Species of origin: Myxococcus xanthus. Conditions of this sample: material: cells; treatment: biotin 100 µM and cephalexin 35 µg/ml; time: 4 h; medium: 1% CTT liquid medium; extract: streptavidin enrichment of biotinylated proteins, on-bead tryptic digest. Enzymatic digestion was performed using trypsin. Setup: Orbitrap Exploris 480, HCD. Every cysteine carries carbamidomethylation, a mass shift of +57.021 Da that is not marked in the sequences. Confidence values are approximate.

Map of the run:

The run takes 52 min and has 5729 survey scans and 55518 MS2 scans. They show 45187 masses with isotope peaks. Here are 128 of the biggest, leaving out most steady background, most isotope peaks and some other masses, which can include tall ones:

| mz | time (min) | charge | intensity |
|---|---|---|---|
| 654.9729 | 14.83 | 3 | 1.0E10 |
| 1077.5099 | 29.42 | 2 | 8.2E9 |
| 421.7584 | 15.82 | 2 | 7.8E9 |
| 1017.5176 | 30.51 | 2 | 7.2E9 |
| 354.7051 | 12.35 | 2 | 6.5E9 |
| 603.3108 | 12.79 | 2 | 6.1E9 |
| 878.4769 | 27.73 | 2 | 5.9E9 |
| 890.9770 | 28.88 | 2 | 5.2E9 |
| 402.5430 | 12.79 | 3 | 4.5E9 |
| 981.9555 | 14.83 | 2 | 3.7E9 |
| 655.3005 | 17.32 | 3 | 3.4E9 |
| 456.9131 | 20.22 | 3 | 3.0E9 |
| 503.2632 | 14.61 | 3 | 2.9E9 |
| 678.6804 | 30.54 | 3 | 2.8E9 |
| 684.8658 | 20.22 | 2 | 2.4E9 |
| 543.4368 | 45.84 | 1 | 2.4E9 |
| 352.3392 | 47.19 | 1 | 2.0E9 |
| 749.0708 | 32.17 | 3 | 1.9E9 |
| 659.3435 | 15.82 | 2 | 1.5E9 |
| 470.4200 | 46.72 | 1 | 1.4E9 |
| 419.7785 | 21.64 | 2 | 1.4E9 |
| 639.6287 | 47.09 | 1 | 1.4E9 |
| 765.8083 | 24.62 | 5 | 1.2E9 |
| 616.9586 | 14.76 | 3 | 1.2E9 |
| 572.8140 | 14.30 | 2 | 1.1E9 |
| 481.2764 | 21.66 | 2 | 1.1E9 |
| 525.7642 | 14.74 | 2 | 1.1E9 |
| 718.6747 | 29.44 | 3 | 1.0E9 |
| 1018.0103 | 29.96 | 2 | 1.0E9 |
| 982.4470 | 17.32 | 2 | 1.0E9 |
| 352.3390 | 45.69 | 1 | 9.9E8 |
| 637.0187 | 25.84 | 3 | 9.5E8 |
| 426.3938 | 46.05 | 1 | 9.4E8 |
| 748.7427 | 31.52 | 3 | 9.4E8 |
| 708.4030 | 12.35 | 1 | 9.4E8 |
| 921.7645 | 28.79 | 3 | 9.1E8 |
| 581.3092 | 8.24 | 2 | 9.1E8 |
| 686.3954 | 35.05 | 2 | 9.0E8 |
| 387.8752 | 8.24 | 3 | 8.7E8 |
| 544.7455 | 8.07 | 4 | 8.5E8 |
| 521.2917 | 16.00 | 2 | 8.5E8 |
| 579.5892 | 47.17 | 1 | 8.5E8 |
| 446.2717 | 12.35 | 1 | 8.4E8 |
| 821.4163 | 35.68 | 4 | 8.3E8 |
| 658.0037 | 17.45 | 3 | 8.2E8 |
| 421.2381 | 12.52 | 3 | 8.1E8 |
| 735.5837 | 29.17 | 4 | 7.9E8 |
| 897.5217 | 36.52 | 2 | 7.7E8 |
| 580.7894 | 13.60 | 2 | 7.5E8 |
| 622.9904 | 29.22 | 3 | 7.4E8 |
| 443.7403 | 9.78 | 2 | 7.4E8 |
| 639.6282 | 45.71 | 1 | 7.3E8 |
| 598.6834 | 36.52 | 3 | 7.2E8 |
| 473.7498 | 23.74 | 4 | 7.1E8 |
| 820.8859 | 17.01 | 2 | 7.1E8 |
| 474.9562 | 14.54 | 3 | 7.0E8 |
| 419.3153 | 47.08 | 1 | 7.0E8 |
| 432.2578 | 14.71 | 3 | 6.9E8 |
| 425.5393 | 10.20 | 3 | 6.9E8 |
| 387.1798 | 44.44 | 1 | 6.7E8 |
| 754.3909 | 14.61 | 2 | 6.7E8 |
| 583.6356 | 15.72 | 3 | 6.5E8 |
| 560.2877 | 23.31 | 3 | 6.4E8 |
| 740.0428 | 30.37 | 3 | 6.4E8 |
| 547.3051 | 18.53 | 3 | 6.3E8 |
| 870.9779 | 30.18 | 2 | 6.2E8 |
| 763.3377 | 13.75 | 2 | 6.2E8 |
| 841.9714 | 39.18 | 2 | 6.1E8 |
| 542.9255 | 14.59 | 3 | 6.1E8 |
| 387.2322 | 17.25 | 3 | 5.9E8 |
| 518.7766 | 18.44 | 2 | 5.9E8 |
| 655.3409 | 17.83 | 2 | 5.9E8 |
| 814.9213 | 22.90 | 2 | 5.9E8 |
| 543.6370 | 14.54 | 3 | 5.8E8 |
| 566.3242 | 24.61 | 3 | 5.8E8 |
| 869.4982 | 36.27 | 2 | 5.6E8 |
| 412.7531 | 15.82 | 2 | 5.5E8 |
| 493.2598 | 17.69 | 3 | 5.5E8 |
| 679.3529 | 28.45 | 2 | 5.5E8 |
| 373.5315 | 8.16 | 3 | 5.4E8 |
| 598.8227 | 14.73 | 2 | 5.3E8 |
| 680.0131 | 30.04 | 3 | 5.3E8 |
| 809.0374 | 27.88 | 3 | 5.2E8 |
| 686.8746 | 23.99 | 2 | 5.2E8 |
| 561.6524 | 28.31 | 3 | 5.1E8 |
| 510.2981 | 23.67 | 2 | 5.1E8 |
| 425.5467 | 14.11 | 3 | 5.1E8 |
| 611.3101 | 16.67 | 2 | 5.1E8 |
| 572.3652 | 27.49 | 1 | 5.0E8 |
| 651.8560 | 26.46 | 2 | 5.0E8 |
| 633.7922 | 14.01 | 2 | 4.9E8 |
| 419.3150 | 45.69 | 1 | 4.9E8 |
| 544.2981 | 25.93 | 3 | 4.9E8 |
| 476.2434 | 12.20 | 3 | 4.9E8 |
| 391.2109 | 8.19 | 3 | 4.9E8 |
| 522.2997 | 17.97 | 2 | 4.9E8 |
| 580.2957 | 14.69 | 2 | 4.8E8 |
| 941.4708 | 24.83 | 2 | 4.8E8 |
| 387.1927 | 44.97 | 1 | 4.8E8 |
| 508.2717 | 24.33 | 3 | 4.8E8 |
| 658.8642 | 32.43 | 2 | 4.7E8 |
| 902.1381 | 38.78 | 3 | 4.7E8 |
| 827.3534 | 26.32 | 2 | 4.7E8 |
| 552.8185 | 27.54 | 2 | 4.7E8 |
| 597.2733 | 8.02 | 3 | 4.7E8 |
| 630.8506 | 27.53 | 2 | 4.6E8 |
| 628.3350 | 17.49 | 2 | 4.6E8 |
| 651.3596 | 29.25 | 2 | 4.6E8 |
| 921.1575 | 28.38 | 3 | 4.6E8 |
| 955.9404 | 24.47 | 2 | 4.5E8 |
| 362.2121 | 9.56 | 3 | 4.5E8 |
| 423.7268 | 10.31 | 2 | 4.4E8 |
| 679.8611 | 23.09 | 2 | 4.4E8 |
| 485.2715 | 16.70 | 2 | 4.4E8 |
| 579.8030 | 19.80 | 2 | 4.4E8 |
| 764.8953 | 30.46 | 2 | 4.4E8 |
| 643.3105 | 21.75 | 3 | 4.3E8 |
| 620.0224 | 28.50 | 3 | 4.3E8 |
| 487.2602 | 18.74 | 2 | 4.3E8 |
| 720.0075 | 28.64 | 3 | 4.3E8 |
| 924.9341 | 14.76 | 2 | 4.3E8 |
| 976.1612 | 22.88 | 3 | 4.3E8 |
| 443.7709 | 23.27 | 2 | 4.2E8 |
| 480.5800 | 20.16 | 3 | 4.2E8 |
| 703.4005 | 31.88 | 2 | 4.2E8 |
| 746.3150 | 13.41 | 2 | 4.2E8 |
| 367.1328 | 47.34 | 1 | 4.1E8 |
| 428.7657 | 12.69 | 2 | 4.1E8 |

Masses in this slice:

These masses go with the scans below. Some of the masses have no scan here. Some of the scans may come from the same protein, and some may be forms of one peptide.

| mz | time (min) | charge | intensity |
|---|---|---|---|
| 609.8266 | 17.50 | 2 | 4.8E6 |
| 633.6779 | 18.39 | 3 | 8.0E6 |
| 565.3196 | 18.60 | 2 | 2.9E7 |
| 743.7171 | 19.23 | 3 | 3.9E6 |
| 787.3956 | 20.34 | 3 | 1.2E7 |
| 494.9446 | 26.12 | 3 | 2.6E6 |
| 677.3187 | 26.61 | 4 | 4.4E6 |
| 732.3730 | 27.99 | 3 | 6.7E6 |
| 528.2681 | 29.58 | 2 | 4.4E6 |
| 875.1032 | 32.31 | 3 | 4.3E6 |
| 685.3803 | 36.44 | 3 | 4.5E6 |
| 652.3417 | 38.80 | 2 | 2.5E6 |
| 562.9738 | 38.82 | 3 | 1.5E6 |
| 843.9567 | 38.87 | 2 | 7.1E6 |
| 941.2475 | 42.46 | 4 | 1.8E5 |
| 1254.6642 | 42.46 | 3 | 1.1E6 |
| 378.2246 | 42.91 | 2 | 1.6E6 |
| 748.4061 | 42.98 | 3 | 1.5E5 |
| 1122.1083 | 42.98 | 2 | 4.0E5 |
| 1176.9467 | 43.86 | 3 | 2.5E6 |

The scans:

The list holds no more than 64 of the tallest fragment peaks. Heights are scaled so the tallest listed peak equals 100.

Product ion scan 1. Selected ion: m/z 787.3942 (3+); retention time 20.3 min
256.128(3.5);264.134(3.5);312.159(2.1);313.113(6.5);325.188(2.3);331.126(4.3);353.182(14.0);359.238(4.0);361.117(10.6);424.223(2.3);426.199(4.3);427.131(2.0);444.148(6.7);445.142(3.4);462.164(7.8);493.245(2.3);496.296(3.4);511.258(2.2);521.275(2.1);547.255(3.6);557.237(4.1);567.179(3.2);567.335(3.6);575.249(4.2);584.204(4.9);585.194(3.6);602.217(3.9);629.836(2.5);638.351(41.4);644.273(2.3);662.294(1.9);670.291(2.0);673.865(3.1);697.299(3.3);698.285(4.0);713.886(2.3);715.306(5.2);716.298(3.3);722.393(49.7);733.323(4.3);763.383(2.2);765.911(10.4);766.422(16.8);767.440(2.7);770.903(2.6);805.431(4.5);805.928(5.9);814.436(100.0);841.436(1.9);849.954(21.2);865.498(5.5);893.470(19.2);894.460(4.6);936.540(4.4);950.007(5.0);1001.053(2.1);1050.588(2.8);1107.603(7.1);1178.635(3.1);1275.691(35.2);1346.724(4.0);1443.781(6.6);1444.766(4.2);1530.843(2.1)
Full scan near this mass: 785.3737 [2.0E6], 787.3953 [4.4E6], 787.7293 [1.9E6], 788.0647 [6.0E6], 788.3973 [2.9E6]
Ion assignments: 359.238: y3, 496.296: y4, 567.335: y5, 766.422: y7, 865.498: y8, 936.540: y9, 1050.588: y10, 1107.603: y11, 1178.635: y12, 1275.691: y13, 638.351: y13²⁺, 1346.724: y14, 673.865: y14²⁺, 1443.781: y15, 722.393: y15²⁺, 765.911: y16²⁺, 814.436: y17²⁺, 849.954: y18²⁺, 893.470: y19²⁺, 950.007: y20²⁺, 361.117: b3, 462.164: b4, 575.249: b5, 733.323: b7, 629.836: y13-NH3²⁺, 713.886: y15-NH3²⁺, 805.431: y17-H2O²⁺, 805.928: y17-NH3²⁺, 841.436: y18-NH3²⁺, 444.148: b4-H2O, 445.142: b4-NH3, 557.237: b5-H2O, 644.273: b6-H2O, 715.306: b7-H2O, 716.298: b7-NH3, 547.255: a5, 256.128: internal SAP, 313.113: internal NDT-H2O, 331.126: internal NDT, 353.182: internal APSP
Peptide candidates:
1) MNDTLSAPSPAPAGNAVQAAHAIR, probability 99%
Source protein: Transcriptional regulator (MXAN_2475, Q1D9H8)

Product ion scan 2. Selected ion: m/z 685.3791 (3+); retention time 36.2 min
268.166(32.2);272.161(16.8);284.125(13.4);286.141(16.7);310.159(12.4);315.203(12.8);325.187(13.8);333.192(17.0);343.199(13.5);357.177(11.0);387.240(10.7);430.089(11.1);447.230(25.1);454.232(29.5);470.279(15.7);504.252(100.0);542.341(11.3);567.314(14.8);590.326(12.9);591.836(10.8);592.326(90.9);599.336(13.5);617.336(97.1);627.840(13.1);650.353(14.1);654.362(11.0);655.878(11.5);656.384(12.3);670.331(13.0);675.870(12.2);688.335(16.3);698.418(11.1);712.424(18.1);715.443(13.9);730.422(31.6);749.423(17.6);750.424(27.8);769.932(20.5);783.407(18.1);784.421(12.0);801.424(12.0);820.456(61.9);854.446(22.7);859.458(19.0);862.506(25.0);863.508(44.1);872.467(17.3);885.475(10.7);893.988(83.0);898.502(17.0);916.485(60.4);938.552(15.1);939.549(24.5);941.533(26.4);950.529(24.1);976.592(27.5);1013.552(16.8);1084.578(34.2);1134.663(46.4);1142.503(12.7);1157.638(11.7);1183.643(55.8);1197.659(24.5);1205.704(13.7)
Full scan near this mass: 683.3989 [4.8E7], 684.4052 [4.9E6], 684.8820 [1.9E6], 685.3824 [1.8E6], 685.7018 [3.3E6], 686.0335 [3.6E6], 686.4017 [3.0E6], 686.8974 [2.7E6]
Ion assignments: 315.203: y3, 542.341: y5, 656.384: y6, 1084.578: y10, 1197.659: y11, 599.336: y11²⁺, 655.878: y12²⁺, 712.424: y13²⁺, 769.932: y14²⁺, 820.456: y15²⁺, 893.988: y16²⁺, 950.529: y17²⁺, 268.166: b3, 590.326: y11-H2O²⁺, 885.475: y16-NH3²⁺, 941.533: y17-H2O²⁺, 357.177: internal EIN
Peptide candidates:
1) GPIFTDLLLADEINRAPAK, probability 99%
Source protein: Transcriptional regulator (MXAN_2475, Q1D9H8)
Likely co-fragmented peptide: TVAAMDVLAPGIGEIIGGSQR, charge 3, m/z 685.70; its peaks: 272.161: b3, 343.199: b4, 447.230: y4, 504.252: y5, 617.336: y6, 688.335: b7, 730.422: y7, 801.424: b8, 916.485: y9, 1183.643: y12

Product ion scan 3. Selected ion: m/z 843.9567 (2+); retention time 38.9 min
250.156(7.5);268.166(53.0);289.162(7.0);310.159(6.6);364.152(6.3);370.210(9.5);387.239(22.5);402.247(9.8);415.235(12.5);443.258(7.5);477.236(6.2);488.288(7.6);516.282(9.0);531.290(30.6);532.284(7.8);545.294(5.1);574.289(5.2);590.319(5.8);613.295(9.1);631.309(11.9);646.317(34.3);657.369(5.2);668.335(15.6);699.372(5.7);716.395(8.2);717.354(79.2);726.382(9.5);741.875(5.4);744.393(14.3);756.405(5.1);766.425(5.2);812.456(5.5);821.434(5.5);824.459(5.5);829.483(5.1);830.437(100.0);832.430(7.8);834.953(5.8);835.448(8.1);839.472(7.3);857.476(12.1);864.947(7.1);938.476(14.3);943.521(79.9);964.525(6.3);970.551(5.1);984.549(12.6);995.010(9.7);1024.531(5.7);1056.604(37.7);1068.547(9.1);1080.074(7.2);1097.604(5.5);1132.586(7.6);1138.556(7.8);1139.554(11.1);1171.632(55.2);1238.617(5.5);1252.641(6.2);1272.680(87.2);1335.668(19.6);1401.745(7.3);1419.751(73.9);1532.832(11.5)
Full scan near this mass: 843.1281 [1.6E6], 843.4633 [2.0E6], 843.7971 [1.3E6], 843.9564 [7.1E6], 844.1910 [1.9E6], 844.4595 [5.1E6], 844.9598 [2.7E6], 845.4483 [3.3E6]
Relative to scan 2, the neutral mass is about 367.22 Da lighter. Recurring here: that scan's b3. Shifted by that mass: that scan's y6 to 289.162 (y2 here), y10 to 717.354 (y6 here), y11 to 830.437 (y7 here).
Ion assignments: 289.162: y2, 402.247: y3, 531.290: y4, 646.317: y5, 717.354: y6, 830.437: y7, 943.521: y8, 1056.604: y9, 1171.632: y10, 1272.680: y11, 1419.751: y12, 1532.832: y13, 268.166: b3, 415.235: b4, 516.282: b5, 631.309: b6, 744.393: b7, 857.476: b8, 1401.745: y12-H2O, 250.156: b3-H2O, 613.295: b6-H2O, 726.382: b7-H2O, 839.472: b8-H2O, 387.239: a4, 488.288: a5, 716.395: a7, 829.483: a8, 834.953: precursor-H2O²⁺, 835.448: precursor-NH3²⁺, 364.152: internal FTD, 477.236: internal IFTD, 574.289: internal PIFTD
Peptide candidates:
1) GPIFTDLLLADEINR, probability 99%
Source protein: Transcriptional regulator (MXAN_2475, Q1D9H8)

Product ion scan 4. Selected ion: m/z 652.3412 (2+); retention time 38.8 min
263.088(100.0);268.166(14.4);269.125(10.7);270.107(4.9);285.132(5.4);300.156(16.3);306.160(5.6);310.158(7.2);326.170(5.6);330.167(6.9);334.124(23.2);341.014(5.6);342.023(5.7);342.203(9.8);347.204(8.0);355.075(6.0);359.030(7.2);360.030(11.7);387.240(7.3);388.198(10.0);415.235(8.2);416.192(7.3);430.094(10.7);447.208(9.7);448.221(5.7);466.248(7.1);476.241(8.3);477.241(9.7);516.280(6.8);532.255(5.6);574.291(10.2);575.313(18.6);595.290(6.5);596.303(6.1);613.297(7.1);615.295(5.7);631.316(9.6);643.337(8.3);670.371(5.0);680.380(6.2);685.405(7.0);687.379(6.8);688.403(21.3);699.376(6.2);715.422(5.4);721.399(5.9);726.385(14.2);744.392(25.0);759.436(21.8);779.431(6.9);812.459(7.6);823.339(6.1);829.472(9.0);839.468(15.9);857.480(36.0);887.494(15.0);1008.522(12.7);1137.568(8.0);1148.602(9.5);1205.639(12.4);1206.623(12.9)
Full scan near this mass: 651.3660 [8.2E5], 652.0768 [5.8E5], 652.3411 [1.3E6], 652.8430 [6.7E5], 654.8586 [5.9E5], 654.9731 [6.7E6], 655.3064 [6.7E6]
Compared with scan 3, this peptide measures about 383.23 Da lighter. The peaks in common include scan 3's b3, b4, b5, b6, b7 and b8. Shifted by that mass: that scan's y5 to 263.088 (y2 here), y6 to 334.124 (y3 here), y7 to 447.208 (y4 here).
Ion assignments: 263.088: y2, 334.124: y3, 447.208: y4, 268.166: b3, 415.235: b4, 516.280: b5, 631.316: b6, 744.392: b7, 857.480: b8, 613.297: b6-H2O, 726.385: b7-H2O, 839.468: b8-H2O, 387.240: a4, 643.337: precursor-H2O²⁺, 300.156: internal LAD, 330.167: internal TDL, 342.203: internal DLL, 574.291: internal PIFTD
Peptide candidates:
1) GPIFTDLLLADE, probability 99%
Source protein: Transcriptional regulator (MXAN_2475, Q1D9H8)

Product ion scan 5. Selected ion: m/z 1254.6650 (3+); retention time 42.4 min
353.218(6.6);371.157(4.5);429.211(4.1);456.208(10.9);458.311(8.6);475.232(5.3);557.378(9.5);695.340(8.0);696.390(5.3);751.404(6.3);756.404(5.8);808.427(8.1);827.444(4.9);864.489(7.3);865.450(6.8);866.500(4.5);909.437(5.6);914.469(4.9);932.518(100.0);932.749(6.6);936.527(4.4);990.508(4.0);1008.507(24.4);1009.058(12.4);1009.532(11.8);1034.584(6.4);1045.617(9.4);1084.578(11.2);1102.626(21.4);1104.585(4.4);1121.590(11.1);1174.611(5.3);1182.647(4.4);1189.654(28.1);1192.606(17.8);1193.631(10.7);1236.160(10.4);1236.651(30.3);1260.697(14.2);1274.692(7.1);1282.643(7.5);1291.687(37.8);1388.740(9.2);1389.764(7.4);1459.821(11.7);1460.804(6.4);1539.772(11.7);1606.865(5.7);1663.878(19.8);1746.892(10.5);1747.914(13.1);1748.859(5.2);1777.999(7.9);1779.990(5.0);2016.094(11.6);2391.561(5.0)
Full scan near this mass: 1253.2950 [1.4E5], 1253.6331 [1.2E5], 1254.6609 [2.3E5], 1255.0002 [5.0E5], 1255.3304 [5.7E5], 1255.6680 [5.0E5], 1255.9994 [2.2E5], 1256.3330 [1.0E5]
Ion assignments: 458.311: y4, 557.378: y5, 932.518: y8, 1045.617: y9, 1102.626: y10, 1189.654: y11, 1260.697: y12, 1606.865: y15, 1663.878: y16, 2016.094: y20, 1236.160: y25²⁺, 909.437: b9, 1008.507: b10, 1121.590: b11, 1192.606: b12, 1291.687: b13, 1388.740: b14, 1746.892: b18, 990.508: b10-H2O, 1174.611: b12-H2O, 353.218: internal PAAI, 371.157: internal PSAD, 456.208: internal PDSGV
Peptide candidates:
1) EQPAPSADLVIAVPDSGVPAAIGFAQASGIPYDVGLIR, probability 90%
Source protein: Amidophosphoribosyltransferase (purF, Q1DDB0)

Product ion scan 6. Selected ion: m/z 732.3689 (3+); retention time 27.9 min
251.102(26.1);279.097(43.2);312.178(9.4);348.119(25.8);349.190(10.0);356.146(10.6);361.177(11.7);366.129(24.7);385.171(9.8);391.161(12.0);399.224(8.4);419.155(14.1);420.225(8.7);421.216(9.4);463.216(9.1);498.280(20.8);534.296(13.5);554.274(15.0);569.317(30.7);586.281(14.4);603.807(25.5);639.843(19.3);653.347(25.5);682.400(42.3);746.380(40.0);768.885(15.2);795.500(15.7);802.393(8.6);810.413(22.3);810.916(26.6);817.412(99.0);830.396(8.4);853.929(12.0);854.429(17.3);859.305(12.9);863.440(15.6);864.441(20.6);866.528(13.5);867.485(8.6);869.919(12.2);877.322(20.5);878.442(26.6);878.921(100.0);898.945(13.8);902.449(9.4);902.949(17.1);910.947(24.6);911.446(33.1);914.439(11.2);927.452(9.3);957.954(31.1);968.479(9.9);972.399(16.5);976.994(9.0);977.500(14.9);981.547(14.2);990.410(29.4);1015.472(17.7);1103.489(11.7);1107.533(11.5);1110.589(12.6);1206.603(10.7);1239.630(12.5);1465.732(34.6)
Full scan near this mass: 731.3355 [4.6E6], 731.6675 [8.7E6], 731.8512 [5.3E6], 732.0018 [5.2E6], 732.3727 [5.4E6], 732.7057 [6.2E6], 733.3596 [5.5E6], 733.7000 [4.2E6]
Ion assignments: 312.178: y2, 498.280: y4, 569.317: y5, 682.400: y6, 866.528: y8, 981.547: y9, 1110.589: y10, 1239.630: y11, 1465.732: y13, 768.885: y14²⁺, 817.412: y15²⁺, 898.945: y16²⁺, 927.452: y17²⁺, 976.994: y18²⁺, 399.224: b4, 968.479: y18-NH3²⁺, 356.146: internal PEE, 977.500: y18²⁺ isotope
Peptide candidates:
1) IEVGYPAPEEEDAILASVHR, probability 99%
Source protein: Transcriptional regulator (MXAN_2475, Q1D9H8)

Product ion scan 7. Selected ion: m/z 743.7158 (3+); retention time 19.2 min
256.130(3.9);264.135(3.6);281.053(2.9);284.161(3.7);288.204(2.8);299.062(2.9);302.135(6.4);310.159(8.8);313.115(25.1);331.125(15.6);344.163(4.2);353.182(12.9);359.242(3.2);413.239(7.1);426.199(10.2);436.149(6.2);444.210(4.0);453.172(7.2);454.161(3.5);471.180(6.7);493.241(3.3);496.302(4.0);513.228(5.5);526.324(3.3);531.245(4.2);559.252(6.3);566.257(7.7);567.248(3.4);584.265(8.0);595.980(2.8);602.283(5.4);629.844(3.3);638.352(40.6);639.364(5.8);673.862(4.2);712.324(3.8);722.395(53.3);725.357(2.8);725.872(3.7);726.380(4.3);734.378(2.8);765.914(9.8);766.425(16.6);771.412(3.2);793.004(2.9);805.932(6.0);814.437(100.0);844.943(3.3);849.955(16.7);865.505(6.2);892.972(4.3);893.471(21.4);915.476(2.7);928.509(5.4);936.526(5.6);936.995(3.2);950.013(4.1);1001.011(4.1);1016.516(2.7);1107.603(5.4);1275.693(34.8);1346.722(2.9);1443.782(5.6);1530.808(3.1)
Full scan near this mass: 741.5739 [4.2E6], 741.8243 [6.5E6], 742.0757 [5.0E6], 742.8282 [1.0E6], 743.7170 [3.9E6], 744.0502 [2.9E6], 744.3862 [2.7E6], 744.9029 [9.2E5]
Relative to scan 1, this peptide measures about 131.04 Da lighter. Recurring here: scan 1's y14²⁺, y15, y15²⁺, y16²⁺, y17²⁺, y18²⁺, y19²⁺ and y20²⁺. Moved by the same mass: scan 1's b4 to 331.125 (b3 here), b5 to 444.210 (b4 here), b7 to 602.283 (b6 here).
Ion assignments: 288.204: y2, 359.242: y3, 496.302: y4, 766.425: y7, 865.505: y8, 936.526: y9, 1107.603: y11, 1275.693: y13, 638.352: y13²⁺, 1346.722: y14, 673.862: y14²⁺, 1443.782: y15, 722.395: y15²⁺, 1530.808: y16, 765.914: y16²⁺, 814.437: y17²⁺, 849.955: y18²⁺, 893.471: y19²⁺, 950.013: y20²⁺, 331.125: b3, 444.210: b4, 531.245: b5, 602.283: b6, 629.844: y13-NH3²⁺, 805.932: y17-NH3²⁺, 313.115: b3-H2O, 426.199: b4-H2O, 513.228: b5-H2O, 584.265: b6-H2O, 256.130: internal SAP, 353.182: internal APSP
Peptide candidates:
1) NDTLSAPSPAPAGNAVQAAHAIR, probability 99%
Source protein: Transcriptional regulator (MXAN_2475, Q1D9H8)

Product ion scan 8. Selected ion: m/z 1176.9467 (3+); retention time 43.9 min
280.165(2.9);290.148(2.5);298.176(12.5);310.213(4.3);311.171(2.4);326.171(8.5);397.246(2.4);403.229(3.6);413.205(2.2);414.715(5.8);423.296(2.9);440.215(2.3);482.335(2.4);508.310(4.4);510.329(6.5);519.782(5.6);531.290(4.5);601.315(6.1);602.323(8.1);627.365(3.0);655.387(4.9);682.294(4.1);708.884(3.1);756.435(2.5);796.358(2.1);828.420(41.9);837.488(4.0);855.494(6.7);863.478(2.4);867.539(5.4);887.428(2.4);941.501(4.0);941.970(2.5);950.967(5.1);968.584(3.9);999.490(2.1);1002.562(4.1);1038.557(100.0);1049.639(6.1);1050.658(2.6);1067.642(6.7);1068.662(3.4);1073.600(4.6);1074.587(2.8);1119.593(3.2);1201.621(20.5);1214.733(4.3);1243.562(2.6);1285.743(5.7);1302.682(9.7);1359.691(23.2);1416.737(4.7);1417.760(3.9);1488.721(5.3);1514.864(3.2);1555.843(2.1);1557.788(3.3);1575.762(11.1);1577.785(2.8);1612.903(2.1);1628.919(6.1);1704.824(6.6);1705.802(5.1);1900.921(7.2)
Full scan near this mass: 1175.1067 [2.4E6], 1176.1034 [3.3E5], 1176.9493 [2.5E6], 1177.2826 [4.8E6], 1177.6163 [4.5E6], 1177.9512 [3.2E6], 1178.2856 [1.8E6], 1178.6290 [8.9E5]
Ion assignments: 290.148: y2, 403.229: y3, 531.290: y4, 602.323: y5, 828.420: y7, 414.715: y7²⁺, 941.501: y8, 1038.557: y9, 519.782: y9²⁺, 1201.621: y10, 601.315: y10²⁺, 1302.682: y11, 1359.691: y12, 1488.721: y13, 1575.762: y14, 1704.824: y15, 1900.921: y17, 950.967: y17²⁺, 310.213: b3, 423.296: b4, 510.329: b5, 867.539: b8, 968.584: b9, 1067.642: b10, 1214.733: b11, 1285.743: b12, 1514.864: b14, 1628.919: b15, 941.970: y17-H2O²⁺, 999.490: y18-NH3²⁺, 1049.639: b10-H2O, 482.335: a5, 280.165: internal PLS-H2O, 298.176: internal PLS, 311.171: internal NPV, 326.171: internal PVE, 413.205: internal PVES, 440.215: internal NPVE, 508.310: internal PLSPL
Peptide candidates:
1) VLPLSPLFTVFATQNPVESEGTYPLPEAQLDR, probability 99%
Source protein: Transcriptional regulator (MXAN_2475, Q1D9H8)

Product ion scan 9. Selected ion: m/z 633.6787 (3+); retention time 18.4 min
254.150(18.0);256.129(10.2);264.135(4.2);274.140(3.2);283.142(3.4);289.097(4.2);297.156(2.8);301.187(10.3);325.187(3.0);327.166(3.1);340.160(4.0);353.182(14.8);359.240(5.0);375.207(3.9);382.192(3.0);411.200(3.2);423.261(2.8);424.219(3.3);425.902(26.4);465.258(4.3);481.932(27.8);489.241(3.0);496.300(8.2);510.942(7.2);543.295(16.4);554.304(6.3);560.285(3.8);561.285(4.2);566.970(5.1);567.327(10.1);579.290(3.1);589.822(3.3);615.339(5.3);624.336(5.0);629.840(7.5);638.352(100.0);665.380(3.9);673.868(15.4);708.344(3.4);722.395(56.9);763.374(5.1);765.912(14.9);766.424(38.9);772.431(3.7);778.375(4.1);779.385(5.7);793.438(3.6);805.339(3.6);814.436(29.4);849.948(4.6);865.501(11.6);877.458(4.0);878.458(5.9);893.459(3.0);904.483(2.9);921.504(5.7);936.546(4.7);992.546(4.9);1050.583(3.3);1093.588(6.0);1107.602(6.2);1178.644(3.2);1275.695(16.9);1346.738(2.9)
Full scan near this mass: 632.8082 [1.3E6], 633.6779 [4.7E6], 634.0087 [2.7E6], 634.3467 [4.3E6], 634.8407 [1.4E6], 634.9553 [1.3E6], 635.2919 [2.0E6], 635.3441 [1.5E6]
Relative to scan 7, this peptide measures about 330.11 Da lighter. Shared peaks include that scan's y13, y13²⁺, y14, y14²⁺, y15²⁺, y16²⁺, y17²⁺ and y18²⁺.
Ion assignments: 359.240: y3, 496.300: y4, 766.424: y7, 865.501: y8, 936.546: y9, 1050.583: y10, 1107.602: y11, 554.304: y11²⁺, 1178.644: y12, 589.822: y12²⁺, 1275.695: y13, 638.352: y13²⁺, 1346.738: y14, 673.868: y14²⁺, 722.395: y15²⁺, 765.912: y16²⁺, 814.436: y17²⁺, 543.295: y17³⁺, 849.948: y18²⁺, 566.970: y18³⁺, 624.336: b7, 375.207: y7-NH3²⁺, 629.840: y13-NH3²⁺, 254.150: b3-H2O, 256.129: internal SAP, 297.156: internal APAG, 340.160: internal PAGN, 353.182: internal APSP, 411.200: internal PAGNA
Peptide candidates:
1) LSAPSPAPAGNAVQAAHAIR, probability 99%
Source protein: Transcriptional regulator (MXAN_2475, Q1D9H8)

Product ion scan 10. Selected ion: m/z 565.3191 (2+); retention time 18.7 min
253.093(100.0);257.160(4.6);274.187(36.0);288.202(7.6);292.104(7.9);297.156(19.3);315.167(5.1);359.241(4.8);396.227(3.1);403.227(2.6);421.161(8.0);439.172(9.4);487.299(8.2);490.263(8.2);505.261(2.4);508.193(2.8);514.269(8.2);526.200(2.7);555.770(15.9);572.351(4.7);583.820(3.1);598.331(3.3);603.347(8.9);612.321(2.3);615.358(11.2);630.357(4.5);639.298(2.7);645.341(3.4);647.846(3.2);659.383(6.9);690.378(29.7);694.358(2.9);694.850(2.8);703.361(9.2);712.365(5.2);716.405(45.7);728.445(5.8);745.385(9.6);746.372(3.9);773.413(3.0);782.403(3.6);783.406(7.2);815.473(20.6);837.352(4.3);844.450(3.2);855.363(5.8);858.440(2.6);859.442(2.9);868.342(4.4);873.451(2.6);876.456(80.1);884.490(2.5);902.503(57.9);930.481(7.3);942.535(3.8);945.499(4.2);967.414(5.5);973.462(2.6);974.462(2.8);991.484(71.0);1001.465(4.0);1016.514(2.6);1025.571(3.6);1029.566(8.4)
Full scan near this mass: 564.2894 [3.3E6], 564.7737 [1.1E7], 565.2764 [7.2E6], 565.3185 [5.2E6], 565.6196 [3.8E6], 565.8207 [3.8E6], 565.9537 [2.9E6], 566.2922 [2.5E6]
Ion assignments: 274.187: y2, 572.351: y5, 659.383: y6, 716.405: y7, 815.473: y8, 902.503: y9, 315.167: b3, 257.160: y2-NH3, 884.490: y9-H2O, 297.156: b3-H2O, 396.227: b4-H2O
Peptide candidates:
1) NLSVGSGLQVR, probability 99%
Source protein: Uncharacterized protein (BHS09_37100, A0AAE6G759)

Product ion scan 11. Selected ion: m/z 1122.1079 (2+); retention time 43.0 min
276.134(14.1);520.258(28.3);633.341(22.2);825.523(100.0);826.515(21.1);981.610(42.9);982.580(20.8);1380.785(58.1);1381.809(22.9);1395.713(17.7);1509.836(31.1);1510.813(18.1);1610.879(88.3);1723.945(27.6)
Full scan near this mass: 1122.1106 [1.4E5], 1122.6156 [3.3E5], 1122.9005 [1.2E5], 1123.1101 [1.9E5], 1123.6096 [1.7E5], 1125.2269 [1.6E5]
Ion assignments: 825.523: y7, 981.610: y9, 1380.785: y13, 1509.836: y14, 1610.879: y15, 1723.945: y16, 276.134: b3, 520.258: b5, 633.341: b6
Peptide candidates:
1) FGAMLITEGNDIGVPLDLVLR, probability 90%
Source protein: Outer membrane protein beta-barrel domain-containing protein (HNV28_27035, A0A7Y4MTB0)

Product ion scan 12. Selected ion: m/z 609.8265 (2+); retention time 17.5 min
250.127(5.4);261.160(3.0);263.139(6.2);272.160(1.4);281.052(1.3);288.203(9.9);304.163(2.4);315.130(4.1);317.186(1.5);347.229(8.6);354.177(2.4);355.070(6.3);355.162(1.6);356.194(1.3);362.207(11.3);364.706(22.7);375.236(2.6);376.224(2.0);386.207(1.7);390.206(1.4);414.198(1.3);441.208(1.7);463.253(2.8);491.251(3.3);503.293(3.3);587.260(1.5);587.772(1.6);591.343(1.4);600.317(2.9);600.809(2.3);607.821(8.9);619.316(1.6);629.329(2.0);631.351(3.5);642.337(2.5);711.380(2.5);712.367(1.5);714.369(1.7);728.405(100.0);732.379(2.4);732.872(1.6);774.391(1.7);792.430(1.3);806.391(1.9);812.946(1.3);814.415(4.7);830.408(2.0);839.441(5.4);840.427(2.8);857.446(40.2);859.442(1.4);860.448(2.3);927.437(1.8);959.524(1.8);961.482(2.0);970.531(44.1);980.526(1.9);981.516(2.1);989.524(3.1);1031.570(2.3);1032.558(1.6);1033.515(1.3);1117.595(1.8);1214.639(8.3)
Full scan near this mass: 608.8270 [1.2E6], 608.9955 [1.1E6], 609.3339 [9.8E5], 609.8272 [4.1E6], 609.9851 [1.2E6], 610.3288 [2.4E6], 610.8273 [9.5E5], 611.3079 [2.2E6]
Ion assignments: 288.203: y2, 375.236: y3, 503.293: y4, 631.351: y5, 728.405: y6, 364.706: y6²⁺, 857.446: y7, 970.531: y8, 1117.595: y9, 362.207: b3, 491.251: b4, 711.380: y6-NH3, 356.194: y6-NH3²⁺, 839.441: y7-H2O, 840.427: y7-NH3, 463.253: a4, 261.160: internal FI, 354.177: internal PQQ, 355.162: internal EPQ, 441.208: internal PQQS
Peptide candidates:
1) TFIEPQQSIR, probability 99%
Source protein: Amidophosphoribosyltransferase (purF, Q1DDB0)

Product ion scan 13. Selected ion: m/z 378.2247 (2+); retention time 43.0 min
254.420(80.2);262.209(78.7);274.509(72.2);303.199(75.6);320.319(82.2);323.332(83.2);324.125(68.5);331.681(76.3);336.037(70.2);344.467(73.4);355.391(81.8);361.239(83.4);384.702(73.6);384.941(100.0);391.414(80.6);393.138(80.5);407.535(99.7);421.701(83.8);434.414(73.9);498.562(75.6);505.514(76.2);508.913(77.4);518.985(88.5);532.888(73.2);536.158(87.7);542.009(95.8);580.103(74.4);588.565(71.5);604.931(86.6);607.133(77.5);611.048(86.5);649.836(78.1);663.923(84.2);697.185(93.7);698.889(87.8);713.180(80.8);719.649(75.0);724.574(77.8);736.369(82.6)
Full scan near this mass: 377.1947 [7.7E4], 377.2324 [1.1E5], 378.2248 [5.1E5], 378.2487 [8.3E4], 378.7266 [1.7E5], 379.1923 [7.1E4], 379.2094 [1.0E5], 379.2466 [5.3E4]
Ion assignments: nothing assigned
Peptide candidates: no reliable match

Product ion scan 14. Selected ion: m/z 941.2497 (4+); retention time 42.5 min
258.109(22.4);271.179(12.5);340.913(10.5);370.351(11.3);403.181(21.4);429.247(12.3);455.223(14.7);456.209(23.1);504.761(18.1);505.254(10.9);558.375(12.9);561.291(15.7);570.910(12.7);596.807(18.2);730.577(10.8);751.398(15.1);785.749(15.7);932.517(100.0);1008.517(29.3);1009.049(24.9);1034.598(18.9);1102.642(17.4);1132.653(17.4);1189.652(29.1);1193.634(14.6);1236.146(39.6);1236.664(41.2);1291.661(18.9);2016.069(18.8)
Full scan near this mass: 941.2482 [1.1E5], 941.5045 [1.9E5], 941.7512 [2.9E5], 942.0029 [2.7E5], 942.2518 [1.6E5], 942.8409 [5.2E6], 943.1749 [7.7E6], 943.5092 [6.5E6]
Same neutral mass as scan 5, in a different charge state and at about the same time. The peaks in common include that scan's b10, y8, y10, y11, y20 and y25²⁺.
Ion assignments: 932.517: y8, 1102.642: y10, 1189.652: y11, 2016.069: y20, 1236.146: y25²⁺, 258.109: b2, 1008.517: b10, 271.179: y2-NH3, 456.209: internal PDSGV
Peptide candidates:
1) EQPAPSADLVIAVPDSGVPAAIGFAQASGIPYDVGLIR, probability 60%
Source protein: Amidophosphoribosyltransferase (purF, Q1DDB0), if the peptide is right

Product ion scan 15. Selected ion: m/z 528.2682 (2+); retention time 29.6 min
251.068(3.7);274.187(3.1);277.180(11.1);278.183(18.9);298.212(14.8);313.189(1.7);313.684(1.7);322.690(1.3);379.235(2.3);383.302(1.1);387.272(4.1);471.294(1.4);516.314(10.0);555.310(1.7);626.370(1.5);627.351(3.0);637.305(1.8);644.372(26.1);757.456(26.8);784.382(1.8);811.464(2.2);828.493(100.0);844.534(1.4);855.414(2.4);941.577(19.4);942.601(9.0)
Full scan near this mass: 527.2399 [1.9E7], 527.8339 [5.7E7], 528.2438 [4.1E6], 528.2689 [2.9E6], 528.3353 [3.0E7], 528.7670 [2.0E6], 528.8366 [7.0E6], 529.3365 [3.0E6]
Ion assignments: 637.305: y4, 784.382: y5, 855.414: y6
Peptide candidates:
1) LSAFWFER, probability 90%
Source protein: Phosphoribosylaminoimidazole-succinocarboxamide synthase (purC, Q1DAL4)
Likely co-fragmented peptide: ILALQELVR, charge 2, m/z 527.83; its peaks: 274.187: y2, 298.212: b3, 387.272: y3, 516.314: y4, 644.372: y5, 757.456: y6, 828.493: y7, 941.577: y8

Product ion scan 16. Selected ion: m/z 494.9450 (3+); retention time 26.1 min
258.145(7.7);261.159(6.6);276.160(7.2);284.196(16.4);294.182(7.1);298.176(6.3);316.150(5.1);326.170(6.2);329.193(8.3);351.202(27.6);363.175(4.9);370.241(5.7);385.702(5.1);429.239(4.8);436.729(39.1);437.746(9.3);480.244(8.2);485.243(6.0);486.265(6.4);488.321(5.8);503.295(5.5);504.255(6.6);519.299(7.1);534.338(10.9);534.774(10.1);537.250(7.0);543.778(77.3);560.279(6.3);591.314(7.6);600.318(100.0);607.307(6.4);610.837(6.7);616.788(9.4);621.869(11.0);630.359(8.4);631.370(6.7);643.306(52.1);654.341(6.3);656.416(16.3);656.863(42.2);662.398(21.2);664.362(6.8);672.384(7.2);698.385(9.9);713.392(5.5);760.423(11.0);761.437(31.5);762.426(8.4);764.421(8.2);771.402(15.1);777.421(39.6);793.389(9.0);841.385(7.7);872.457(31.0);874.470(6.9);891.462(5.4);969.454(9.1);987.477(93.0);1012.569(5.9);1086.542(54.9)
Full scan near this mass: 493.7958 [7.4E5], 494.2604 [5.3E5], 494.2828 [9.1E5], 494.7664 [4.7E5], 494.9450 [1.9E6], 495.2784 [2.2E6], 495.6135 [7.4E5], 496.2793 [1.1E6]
Ion assignments: 351.202: y3, 480.244: y4, 643.306: y5, 771.402: y6, 872.457: y7, 436.729: y7²⁺, 987.477: y8, 1086.542: y9, 543.778: y9²⁺, 600.318: y10²⁺, 656.863: y11²⁺, 284.196: b3, 969.454: y8-H2O, 485.243: y8-H2O²⁺, 534.774: y9-H2O²⁺, 591.314: y10-H2O²⁺, 316.150: internal VDT
Peptide candidates:
1) GLILVDTKYEFGK, probability 99%
Source protein: Phosphoribosylaminoimidazole-succinocarboxamide synthase (purC, Q1DAL4)

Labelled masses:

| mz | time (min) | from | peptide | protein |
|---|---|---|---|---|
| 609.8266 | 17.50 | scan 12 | TFIEPQQSIR | purF |
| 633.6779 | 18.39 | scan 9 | LSAPSPAPAGNAVQAAHAIR | Transcriptional regulator (Q1D9H8) |
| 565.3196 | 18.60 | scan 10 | NLSVGSGLQVR | Uncharacterized protein (A0AAE6G759) |
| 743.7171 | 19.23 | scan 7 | NDTLSAPSPAPAGNAVQAAHAIR | Transcriptional regulator (Q1D9H8) |
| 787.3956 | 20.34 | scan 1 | MNDTLSAPSPAPAGNAVQAAHAIR | Transcriptional regulator (Q1D9H8) |
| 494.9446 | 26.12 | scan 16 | GLILVDTKYEFGK | purC |
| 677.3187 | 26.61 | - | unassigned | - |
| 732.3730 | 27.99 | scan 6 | IEVGYPAPEEEDAILASVHR | Transcriptional regulator (Q1D9H8) |
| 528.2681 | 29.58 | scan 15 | LSAFWFER | purC |
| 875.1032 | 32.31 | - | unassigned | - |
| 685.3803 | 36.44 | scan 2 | GPIFTDLLLADEINRAPAK | Transcriptional regulator (Q1D9H8) |
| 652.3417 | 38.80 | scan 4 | GPIFTDLLLADE | Transcriptional regulator (Q1D9H8) |
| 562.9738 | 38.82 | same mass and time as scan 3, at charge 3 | GPIFTDLLLADEINR | Transcriptional regulator (Q1D9H8) |
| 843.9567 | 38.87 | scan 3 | GPIFTDLLLADEINR | Transcriptional regulator (Q1D9H8) |
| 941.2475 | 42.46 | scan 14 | EQPAPSADLVIAVPDSGVPAAIGFAQASGIPYDVGLIR (uncertain) | purF, if the peptide is right |
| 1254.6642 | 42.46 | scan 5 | EQPAPSADLVIAVPDSGVPAAIGFAQASGIPYDVGLIR | purF |
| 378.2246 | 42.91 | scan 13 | unassigned | - |
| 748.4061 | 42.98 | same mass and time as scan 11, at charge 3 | FGAMLITEGNDIGVPLDLVLR | Outer membrane protein beta-barrel domain-containing protein (A0A7Y4MTB0) |
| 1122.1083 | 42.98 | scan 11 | FGAMLITEGNDIGVPLDLVLR | Outer membrane protein beta-barrel domain-containing protein (A0A7Y4MTB0) |
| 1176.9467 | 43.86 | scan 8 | VLPLSPLFTVFATQNPVESEGTYPLPEAQLDR | Transcriptional regulator (Q1D9H8) |

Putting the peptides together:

- Scans 1, 2, 3, 4, 6, 7, 8 and 9: 8 peptides of Transcriptional regulator (MXAN_2475, Q1D9H8). These scans cover residues 1-24, 112-130, 150-181 and 186-205 of its 332 residues.
- Scans 5 and 12: 2 peptides of Amidophosphoribosyltransferase (purF, Q1DDB0). These scans cover residues 287-324 and 331-340 of its 478 residues. Scan 14 may belong here too.
- Scans 15 and 16: 2 peptides of Phosphoribosylaminoimidazole-succinocarboxamide synthase (purC, Q1DAL4). These scans cover residues 68-75 and 199-211 of its 319 residues.